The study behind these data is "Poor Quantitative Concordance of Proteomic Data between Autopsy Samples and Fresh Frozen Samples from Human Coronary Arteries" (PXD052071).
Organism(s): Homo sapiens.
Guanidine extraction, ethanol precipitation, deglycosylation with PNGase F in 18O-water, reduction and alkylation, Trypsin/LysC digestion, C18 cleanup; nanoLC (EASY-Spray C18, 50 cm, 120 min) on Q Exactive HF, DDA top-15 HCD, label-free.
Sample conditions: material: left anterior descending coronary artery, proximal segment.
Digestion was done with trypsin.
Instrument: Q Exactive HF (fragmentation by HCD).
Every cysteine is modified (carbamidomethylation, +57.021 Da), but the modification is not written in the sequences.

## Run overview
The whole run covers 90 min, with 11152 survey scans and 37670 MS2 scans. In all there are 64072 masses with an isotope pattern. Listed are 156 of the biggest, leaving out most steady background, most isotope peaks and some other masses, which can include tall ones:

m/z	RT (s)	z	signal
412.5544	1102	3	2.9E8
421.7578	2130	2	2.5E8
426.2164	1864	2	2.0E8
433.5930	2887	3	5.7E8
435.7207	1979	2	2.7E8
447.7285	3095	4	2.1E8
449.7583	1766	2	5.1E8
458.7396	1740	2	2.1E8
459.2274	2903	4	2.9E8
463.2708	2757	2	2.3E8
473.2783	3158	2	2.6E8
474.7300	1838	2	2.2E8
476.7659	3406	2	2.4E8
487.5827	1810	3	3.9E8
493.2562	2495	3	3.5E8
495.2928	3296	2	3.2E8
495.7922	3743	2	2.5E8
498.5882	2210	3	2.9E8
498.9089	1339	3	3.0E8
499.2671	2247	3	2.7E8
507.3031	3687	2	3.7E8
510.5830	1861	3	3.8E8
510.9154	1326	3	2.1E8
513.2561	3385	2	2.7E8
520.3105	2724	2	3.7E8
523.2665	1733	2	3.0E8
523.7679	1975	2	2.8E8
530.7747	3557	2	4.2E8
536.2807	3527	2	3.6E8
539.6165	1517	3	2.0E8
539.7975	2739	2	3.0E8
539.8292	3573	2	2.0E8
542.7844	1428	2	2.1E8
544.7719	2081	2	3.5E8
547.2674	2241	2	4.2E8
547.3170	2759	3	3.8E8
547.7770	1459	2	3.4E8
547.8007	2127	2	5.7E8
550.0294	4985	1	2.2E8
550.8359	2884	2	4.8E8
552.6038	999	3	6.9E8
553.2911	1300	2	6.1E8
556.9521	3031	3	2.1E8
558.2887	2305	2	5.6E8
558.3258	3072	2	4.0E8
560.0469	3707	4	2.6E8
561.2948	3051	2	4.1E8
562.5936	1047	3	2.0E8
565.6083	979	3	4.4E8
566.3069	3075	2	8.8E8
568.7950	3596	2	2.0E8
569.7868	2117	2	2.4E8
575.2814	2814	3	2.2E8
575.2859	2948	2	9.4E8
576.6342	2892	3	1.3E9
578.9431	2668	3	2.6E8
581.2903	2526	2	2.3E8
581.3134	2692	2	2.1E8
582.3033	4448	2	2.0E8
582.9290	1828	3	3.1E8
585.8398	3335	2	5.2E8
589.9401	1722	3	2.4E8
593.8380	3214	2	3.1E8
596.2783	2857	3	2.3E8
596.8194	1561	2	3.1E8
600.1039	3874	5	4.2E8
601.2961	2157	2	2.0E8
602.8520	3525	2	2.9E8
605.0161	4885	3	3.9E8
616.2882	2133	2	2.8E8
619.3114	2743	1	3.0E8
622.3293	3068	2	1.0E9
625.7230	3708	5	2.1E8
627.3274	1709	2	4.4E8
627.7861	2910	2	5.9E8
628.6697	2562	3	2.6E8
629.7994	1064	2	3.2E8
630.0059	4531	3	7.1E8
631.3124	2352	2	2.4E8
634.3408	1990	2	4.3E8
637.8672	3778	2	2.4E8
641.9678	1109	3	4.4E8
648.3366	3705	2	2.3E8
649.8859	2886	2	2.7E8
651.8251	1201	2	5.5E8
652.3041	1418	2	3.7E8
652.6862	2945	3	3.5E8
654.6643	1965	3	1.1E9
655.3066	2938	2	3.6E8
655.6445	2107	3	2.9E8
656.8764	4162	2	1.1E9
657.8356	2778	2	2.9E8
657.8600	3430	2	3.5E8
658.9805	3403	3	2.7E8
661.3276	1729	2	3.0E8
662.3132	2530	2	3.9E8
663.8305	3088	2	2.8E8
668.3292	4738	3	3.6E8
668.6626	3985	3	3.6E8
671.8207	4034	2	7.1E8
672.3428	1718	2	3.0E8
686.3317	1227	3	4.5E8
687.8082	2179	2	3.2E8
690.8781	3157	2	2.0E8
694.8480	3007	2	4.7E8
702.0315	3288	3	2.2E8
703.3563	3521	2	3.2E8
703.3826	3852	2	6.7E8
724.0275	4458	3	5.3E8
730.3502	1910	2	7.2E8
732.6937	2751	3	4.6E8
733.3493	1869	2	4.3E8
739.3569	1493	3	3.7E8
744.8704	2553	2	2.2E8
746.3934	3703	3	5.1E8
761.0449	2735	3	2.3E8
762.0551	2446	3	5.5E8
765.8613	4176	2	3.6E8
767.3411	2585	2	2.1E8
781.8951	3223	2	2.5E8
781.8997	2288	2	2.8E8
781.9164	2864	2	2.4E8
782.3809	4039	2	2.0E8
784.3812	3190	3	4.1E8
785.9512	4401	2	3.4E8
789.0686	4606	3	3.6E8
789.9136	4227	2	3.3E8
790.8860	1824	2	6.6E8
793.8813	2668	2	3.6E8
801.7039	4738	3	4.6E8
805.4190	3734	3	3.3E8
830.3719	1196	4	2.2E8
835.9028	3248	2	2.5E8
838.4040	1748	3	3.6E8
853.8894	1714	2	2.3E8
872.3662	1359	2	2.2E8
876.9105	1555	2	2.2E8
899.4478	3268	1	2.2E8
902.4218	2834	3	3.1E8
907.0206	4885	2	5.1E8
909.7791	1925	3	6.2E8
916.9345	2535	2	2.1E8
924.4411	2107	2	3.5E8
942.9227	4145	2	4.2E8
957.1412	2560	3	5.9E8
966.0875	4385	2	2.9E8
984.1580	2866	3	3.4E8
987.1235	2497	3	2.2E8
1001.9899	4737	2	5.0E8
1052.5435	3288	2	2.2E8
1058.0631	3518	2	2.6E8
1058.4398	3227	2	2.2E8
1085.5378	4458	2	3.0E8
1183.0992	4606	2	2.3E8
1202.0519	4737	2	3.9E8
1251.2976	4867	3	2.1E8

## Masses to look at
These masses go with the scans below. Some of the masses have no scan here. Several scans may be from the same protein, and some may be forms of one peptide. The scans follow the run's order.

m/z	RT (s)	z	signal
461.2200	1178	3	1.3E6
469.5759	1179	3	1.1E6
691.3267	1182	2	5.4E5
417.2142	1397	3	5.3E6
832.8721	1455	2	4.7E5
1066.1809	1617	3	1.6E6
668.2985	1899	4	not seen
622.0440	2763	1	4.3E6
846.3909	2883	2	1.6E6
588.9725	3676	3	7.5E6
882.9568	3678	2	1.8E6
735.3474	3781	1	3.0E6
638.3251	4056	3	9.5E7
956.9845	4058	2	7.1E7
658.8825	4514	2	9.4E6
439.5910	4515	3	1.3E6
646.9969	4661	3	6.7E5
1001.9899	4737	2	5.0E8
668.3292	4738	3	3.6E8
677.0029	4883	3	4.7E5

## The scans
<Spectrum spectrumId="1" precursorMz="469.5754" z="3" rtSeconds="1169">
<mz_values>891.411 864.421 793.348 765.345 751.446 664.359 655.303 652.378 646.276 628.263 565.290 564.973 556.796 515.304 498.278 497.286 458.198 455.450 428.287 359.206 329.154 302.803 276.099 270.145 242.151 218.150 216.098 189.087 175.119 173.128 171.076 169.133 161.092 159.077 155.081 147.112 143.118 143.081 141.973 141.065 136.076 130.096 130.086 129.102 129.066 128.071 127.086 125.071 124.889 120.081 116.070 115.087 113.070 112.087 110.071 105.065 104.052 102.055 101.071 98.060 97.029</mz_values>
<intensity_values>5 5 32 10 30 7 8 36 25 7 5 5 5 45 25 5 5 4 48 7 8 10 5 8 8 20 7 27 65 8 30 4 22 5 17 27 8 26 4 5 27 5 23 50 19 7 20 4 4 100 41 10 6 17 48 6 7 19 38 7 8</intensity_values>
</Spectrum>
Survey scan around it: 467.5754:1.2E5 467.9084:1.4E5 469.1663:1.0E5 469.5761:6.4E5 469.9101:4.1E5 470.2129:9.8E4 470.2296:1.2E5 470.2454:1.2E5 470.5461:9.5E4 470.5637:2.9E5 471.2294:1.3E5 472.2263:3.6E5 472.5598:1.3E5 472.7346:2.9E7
Sequences that fit:
- RGN[+0.9840]ETSFVPSRR 0.98
From: Myosin-11 (MYH11, P35749)
Interpreted peaks:
y1 175.119
y4 515.304
b3 329.154
b4 458.198
b6 646.276
b7 793.348
y4-H2O 497.286
y4-NH3 498.278
b6-H2O 628.263
Imm-E 102.055
Imm-R-NH3 112.087
Imm-F 120.081

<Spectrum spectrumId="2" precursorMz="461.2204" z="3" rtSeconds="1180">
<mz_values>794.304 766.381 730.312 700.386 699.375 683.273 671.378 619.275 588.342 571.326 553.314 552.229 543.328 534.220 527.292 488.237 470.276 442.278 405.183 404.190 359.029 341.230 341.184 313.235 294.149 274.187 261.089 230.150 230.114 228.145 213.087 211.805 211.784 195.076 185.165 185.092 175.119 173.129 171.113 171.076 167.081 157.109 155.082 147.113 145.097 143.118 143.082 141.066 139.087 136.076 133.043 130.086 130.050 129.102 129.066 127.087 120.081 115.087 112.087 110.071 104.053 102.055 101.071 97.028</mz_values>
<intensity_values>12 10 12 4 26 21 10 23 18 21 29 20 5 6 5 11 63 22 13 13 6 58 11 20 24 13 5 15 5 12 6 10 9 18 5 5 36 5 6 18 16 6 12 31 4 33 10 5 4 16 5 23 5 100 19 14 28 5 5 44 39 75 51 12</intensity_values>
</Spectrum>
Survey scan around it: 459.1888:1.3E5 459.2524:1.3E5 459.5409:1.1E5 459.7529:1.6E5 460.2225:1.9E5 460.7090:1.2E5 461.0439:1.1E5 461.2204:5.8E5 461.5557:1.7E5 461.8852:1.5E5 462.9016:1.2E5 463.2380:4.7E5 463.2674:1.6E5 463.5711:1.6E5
Sequences that fit:
- RALETQMEEM[+15.9949]K 0.99
From: Myosin-11 (MYH11, P35749)
Interpreted peaks:
y1 147.113
y2 294.149
y4 552.229
y5 683.273
b2 228.145
b3 341.230
b4 470.276
b5 571.326
b6 699.375
y1-H2O 129.102
y1-NH3 130.086
y2-CH4SO 230.150
y3-H2O 405.183
y4-CH4SO 488.237
y4-H2O 534.220
y5-CH4SO 619.275
y6-NH3 794.304
b5-H2O 553.314
b6-H2O^2+ 341.184
a3 313.235
a4 442.278
a5 543.328
Imm-Q 101.071
Imm-E 102.055
Imm-M 104.053
Imm-R-NH3 112.087

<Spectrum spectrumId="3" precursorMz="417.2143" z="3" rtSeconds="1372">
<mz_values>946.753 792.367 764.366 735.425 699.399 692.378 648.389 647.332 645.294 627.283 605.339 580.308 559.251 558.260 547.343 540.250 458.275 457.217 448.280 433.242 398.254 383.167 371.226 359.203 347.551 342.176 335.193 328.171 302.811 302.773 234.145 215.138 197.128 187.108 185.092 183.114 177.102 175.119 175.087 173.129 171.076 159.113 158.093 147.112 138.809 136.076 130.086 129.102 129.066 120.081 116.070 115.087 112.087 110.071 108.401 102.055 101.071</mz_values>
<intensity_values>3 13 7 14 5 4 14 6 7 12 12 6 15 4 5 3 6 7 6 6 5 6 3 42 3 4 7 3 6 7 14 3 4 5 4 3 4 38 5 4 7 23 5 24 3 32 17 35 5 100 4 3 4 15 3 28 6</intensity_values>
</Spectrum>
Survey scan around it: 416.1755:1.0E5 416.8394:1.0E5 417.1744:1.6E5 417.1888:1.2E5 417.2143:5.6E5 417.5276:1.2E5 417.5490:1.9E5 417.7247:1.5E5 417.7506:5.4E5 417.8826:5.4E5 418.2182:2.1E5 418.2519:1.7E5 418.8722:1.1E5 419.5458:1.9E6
Sequences that fit:
- RGNETSFVPSR 0.99
From: Myosin-11 (MYH11, P35749)
Interpreted peaks:
y1 175.119
y3 359.203
y4 458.275
y5 605.339
y6 692.378
b3 328.171
b4 457.217
b5 558.260
b6 645.294
b7 792.367
y1-NH3 158.093
y3-NH3 342.176
b5-H2O 540.250
b6-H2O 627.283
a7 764.366
int PS 185.092
int VP 197.128
Imm-E 102.055
Imm-R-NH3 112.087
Imm-F 120.081

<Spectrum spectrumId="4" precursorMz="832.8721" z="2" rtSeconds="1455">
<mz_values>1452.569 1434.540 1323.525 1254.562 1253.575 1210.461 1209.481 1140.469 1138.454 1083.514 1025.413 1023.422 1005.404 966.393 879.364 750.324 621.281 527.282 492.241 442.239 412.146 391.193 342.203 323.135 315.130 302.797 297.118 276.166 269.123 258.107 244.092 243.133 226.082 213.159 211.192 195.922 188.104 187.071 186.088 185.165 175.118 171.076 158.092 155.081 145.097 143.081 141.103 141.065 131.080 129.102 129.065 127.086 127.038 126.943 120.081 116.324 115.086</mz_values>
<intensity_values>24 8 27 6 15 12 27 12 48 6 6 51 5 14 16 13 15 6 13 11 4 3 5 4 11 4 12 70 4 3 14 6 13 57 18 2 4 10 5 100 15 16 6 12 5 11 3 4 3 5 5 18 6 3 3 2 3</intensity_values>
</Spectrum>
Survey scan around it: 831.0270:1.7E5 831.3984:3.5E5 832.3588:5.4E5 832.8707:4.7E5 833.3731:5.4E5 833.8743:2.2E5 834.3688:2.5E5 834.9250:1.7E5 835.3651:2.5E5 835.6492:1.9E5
Sequences that fit:
- VIENADGSEEETDTR 0.90
From: Myosin-11 (MYH11, P35749)
Interpreted peaks:
y1 175.118
y2 276.166
y3 391.193
y4 492.241
y5 621.281
y6 750.324
y7 879.364
y8 966.393
y9 1023.422
y10 1138.454
y11 1209.481
y12 1323.525
y13 1452.569
b2 213.159
b3 342.203
b5 527.282
y1-NH3 158.092
y9-H2O 1005.404
a2 185.165
int NA 186.088
int AD 187.071
int EN-H2O 226.082
int IE 243.133
int EN 244.092
int ENA-H2O 297.118
int ENA 315.130

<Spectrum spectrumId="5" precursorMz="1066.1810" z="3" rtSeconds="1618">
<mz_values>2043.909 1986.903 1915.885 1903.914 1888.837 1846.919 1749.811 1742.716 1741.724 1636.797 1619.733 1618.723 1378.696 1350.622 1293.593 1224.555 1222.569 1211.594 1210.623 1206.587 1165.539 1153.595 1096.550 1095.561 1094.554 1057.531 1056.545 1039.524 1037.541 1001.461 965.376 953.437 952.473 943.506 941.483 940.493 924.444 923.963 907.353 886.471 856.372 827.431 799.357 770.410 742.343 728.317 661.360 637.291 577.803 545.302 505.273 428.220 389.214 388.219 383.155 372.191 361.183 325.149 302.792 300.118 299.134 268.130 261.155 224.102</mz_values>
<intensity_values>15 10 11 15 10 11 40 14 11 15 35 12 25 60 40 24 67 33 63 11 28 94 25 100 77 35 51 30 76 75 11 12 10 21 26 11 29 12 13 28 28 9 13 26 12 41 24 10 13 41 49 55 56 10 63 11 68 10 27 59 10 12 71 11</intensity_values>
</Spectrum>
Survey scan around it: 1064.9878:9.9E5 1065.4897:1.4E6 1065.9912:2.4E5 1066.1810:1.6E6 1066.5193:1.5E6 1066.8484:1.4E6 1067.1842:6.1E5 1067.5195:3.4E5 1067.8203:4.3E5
Sequences that fit: unidentified

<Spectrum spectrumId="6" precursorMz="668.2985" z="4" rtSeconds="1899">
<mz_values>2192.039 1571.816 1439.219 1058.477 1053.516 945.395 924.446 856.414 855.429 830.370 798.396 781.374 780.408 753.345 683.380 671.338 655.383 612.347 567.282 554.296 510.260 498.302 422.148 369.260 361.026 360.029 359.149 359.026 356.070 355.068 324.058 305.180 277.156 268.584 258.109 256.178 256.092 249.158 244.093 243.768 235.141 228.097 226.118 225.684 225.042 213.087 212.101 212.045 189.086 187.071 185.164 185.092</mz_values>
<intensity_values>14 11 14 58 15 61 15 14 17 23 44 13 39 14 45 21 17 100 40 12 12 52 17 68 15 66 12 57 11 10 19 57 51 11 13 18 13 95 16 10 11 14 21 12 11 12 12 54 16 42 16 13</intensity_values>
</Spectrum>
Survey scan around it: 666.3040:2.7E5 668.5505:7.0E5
Sequences that fit:
- RVIENADGSEEETDTRDADFN[+0.9840]GTK 0.90
From: Myosin-11 (MYH11, P35749)
Interpreted peaks:
y3 305.180
y5 567.282
y7 753.345
b2 256.178
b3 369.260
b4 498.302
b5 612.347
b6 683.380
b7 798.396
b8 855.429
b7-H2O 780.408
b7-NH3 781.374
b9-H2O 924.446
a6 655.383
int ADG 244.093

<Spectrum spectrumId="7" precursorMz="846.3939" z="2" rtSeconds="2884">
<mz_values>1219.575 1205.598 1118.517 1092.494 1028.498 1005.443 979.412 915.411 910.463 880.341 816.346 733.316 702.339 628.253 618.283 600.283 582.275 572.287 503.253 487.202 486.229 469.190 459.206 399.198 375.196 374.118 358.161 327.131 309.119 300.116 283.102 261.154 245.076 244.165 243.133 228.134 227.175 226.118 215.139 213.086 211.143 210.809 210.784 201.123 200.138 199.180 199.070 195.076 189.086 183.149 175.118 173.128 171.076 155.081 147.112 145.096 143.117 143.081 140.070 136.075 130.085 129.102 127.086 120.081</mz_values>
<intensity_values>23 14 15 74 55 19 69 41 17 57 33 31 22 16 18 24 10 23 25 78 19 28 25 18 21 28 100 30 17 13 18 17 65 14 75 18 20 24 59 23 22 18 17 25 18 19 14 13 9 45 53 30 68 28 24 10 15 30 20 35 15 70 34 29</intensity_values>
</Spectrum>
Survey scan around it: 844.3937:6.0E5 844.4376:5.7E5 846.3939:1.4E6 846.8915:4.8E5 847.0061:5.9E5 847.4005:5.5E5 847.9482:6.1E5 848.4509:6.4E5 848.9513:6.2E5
Sequences that fit:
- LEDEILVM[+15.9949]DDQNNK 0.99
From: Myosin-11 (MYH11, P35749)
Interpreted peaks:
y1 147.112
y2 261.154
y3 375.196
y4 503.253
y5 618.283
y6 733.316
y7 880.341
y8 979.412
y9 1092.494
b2 243.133
b3 358.161
b4 487.202
b5 600.283
y1-H2O 129.102
y1-NH3 130.085
y4-NH3 486.229
y7-CH4SO 816.346
y8-CH4SO 915.411
y9-CH4SO 1028.498
b4-H2O 469.190
b5-H2O 582.275
a2 215.139
a4 459.206
a5 572.287
int EDE 374.118

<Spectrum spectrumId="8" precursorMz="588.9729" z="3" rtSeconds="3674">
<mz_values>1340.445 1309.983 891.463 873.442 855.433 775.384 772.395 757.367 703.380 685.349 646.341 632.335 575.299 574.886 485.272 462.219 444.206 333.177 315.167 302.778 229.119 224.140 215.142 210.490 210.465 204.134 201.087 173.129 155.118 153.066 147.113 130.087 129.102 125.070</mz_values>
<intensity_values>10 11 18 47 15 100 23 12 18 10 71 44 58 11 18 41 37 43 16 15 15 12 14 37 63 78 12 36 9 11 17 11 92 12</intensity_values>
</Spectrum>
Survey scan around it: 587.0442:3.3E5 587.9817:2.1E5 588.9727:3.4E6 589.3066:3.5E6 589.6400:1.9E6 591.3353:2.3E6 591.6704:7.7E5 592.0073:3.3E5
Sequences that fit:
- KLQDFASTVEALEEGK 0.99
From: Myosin-11 (MYH11, P35749)
Interpreted peaks:
y1 147.113
y2 204.134
y3 333.177
y4 462.219
y5 575.299
y6 646.341
y7 775.384
b4 485.272
b5 632.335
b6 703.380
b8 891.463
y1-H2O 129.102
y1-NH3 130.087
y3-H2O 315.167
y4-H2O 444.206
y7-H2O 757.367
b7-H2O 772.395
b8-H2O 873.442
int EA 201.087
int VE 229.119

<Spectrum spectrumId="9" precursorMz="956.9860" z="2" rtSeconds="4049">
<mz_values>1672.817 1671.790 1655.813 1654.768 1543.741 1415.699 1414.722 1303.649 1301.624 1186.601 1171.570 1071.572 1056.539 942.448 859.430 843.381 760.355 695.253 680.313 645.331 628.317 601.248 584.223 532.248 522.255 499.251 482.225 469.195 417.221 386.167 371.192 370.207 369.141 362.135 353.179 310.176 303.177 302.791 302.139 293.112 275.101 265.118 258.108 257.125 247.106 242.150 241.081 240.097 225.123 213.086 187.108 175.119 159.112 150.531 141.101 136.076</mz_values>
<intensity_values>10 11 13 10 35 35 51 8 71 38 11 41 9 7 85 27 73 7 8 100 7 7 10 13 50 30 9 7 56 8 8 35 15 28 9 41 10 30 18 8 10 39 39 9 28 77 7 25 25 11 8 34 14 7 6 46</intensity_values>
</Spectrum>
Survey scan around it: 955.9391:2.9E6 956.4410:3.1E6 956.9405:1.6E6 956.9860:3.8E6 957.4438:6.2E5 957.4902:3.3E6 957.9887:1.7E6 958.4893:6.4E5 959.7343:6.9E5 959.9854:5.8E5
Sequences that fit:
- LQQELDDLVVDLDNQR 0.99
From: Myosin-11 (MYH11, P35749)
Interpreted peaks:
y1 175.119
y2 303.177
y3 417.221
y4 532.248
y5 645.331
y6 760.355
y7 859.430
y9 1071.572
y10 1186.601
y11 1301.624
y12 1414.722
y13 1543.741
y14 1671.790
b2 242.150
b3 370.207
b4 499.251
y14-NH3 1654.768
b2-NH3 225.123
b3-NH3 353.179
b4-NH3 482.225
int QE-H2O 240.097
int QQ 257.125
int QE 258.108
int QEL 371.192
int QQE 386.167

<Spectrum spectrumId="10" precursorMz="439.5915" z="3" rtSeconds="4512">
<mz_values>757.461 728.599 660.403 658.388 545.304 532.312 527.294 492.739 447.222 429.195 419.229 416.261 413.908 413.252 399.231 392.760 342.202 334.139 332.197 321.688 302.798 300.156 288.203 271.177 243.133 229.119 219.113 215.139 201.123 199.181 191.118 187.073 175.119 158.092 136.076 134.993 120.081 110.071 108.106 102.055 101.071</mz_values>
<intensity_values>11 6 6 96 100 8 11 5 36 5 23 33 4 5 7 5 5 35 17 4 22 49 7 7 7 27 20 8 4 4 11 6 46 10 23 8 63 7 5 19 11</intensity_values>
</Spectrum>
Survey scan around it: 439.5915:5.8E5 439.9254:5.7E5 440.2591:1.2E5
Sequences that fit:
- LDAFLVLEQLR 0.99
From: Myosin-11 (MYH11, P35749)
Interpreted peaks:
y1 175.119
y2 288.203
y3 416.261
y4 545.304
y5 658.388
y6 757.461
b2 229.119
b3 300.156
b4 447.222
y1-NH3 158.092
y2-NH3 271.177
y3-NH3 399.231
y4-H2O 527.294
a2 201.123
a4 419.229
int DA 187.073
int AF-CO 191.118
int LE-CO 215.139
int AF 219.113
int LE 243.133
int AFL 332.197
int DAF 334.139
int VLE 342.202
Imm-Q 101.071
Imm-E 102.055
Imm-F 120.081

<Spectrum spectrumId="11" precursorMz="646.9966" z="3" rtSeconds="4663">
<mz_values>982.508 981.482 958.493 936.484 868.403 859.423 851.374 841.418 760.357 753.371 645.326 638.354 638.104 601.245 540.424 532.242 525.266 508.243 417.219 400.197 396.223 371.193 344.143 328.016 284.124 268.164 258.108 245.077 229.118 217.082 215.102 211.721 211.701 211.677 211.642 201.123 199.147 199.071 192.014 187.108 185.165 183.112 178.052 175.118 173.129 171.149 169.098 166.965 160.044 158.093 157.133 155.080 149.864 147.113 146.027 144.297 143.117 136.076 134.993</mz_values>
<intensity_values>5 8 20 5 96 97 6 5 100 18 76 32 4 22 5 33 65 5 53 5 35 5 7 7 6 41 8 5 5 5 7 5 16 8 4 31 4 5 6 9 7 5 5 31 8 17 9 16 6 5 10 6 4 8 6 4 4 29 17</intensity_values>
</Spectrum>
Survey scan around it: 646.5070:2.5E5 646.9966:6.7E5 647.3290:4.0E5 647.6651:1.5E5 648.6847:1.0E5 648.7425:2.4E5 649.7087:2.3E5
Relative to scan 9, the neutral mass is about 26.01 Da heavier. Shared peaks include that scan's y1, y3, y4, y5, y6 and y7. Moved by the same mass: that scan's b2 to 268.164, b3 to 396.223, b4 to 525.266.
Sequences that fit:
- [+26.0157]-LQQELDDLVVDLDNQR 0.90
From: Myosin-11 (MYH11, P35749)
Interpreted peaks:
y1 175.118
y3 417.219
y4 532.242
y5 645.326
y6 760.357
y7 859.423
y8 958.493
b2 268.164
b3 396.223
b4 525.266
b5 638.354
b6 753.371
b7 868.403
b8 981.482
y1-NH3 158.093
y3-NH3 400.197
y7-H2O 841.418
b4-NH3 508.243
b7-NH3 851.374
int VD-CO 187.108
int LD-CO 201.123
int VD 215.102
int LD 229.118
int QE 258.108
int LDD 344.143
int QEL 371.193

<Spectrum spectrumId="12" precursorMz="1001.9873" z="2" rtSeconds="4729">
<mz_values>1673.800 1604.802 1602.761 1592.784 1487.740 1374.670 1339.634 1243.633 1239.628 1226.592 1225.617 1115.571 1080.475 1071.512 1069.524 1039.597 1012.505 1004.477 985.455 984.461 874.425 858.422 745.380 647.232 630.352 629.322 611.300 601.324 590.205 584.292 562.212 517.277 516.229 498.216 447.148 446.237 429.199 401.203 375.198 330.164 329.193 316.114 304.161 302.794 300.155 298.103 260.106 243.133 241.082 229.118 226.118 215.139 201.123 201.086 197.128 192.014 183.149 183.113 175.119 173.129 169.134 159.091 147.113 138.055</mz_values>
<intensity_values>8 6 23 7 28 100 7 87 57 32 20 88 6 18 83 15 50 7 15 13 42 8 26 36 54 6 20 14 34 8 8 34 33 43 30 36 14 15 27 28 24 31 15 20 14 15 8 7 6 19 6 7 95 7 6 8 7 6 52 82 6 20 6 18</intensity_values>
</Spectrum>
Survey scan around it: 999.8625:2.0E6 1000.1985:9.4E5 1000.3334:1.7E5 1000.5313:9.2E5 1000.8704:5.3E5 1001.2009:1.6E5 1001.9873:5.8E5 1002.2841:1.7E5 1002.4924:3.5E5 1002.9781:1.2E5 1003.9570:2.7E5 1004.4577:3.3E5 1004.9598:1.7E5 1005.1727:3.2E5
Sequences that fit:
- SLEADLMQLQEDLAAAER 0.99
From: Myosin-11 (MYH11, P35749)
Interpreted peaks:
y1 175.119
y2 304.161
y3 375.198
y4 446.237
y5 517.277
y6 630.352
y7 745.380
y8 874.425
y10 1115.571
y11 1243.633
y12 1374.670
y13 1487.740
y14 1602.761
y15 1673.800
b2 201.123
b3 330.164
b4 401.203
b5 516.229
b6 629.322
y9-NH3 985.455
y11-H2O 1225.617
y11-NH3 1226.592
b2-H2O 183.113
b5-H2O 498.216
b6-H2O 611.300
b9-NH3 984.461
a2 173.129
int EA 201.086
int LE-CO 215.139
int DL 229.118
int LE 243.133
int MQ 260.106
int EAD-H2O 298.103
int ADL 300.155
int EAD 316.114
int LEAD 429.199

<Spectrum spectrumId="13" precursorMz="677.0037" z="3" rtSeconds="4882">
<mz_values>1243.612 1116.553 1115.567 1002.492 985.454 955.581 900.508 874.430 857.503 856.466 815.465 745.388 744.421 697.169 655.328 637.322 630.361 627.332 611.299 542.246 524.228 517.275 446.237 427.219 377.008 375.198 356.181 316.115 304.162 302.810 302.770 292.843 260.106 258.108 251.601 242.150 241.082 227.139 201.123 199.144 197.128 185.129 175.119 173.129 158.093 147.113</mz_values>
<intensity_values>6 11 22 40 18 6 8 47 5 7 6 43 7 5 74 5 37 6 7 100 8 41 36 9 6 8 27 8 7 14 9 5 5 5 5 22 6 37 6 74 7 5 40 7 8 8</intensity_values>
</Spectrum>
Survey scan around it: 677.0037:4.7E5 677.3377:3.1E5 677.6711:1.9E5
Compared with scan 12, this peptide measures about 26.03 Da heavier. Recurring here: that scan's y3, y4, y5, y6, y7, y8, y10 and y11. Shifted by that mass: that scan's b5 to 542.246.
Sequences that fit:
- [+26.0157]-SLEADLMQLQEDLAAAER 0.85
From: Myosin-11 (MYH11, P35749)
Interpreted peaks:
y1 175.119
y2 304.162
y3 375.198
y4 446.237
y5 517.275
y6 630.361
y7 745.388
y8 874.430
y9 1002.492
y10 1115.567
y11 1243.612
b2 227.139
b3 356.181
b4 427.219
b5 542.246
b6 655.328
y1-NH3 158.093
y9-NH3 985.454
b5-H2O 524.228
b6-H2O 637.322
a2 199.144
a6 627.332
int LA 185.129
int QL 242.150
int QE 258.108
int MQ 260.106
int EAD 316.115

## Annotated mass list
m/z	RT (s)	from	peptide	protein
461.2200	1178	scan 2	RALETQMEEM[+15.9949]K	MYH11
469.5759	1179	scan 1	RGN[+0.9840]ETSFVPSRR	MYH11
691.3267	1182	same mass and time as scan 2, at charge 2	RALETQMEEM[+15.9949]K	MYH11
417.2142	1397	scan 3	RGNETSFVPSR	MYH11
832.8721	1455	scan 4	VIENADGSEEETDTR	MYH11
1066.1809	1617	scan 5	no label	-
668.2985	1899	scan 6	RVIENADGSEEETDTRDADFN[+0.9840]GTK	MYH11
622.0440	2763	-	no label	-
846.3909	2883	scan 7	LEDEILVM[+15.9949]DDQNNK	MYH11
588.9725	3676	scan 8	KLQDFASTVEALEEGK	MYH11
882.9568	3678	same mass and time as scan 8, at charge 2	KLQDFASTVEALEEGK	MYH11
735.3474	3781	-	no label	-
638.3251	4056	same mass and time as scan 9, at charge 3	LQQELDDLVVDLDNQR	MYH11
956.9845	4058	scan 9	LQQELDDLVVDLDNQR	MYH11
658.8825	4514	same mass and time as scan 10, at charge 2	LDAFLVLEQLR	MYH11
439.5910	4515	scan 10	LDAFLVLEQLR	MYH11
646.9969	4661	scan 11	[+26.0157]-LQQELDDLVVDLDNQR	MYH11
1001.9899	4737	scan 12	SLEADLMQLQEDLAAAER	MYH11
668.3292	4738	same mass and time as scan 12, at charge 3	SLEADLMQLQEDLAAAER	MYH11
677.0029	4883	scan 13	[+26.0157]-SLEADLMQLQEDLAAAER	MYH11

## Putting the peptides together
- Scans 1, 2, 3, 4, 6, 7, 8, 9, 10, 11, 12 and 13: 10 peptides of Myosin-11 (MYH11, P35749). These scans cover residues 690-700, 983-996, 1379-1394, 1425-1440, 1535-1545, 1684-1701, 1930-1941 and 1946-1969 of its 1972 residues.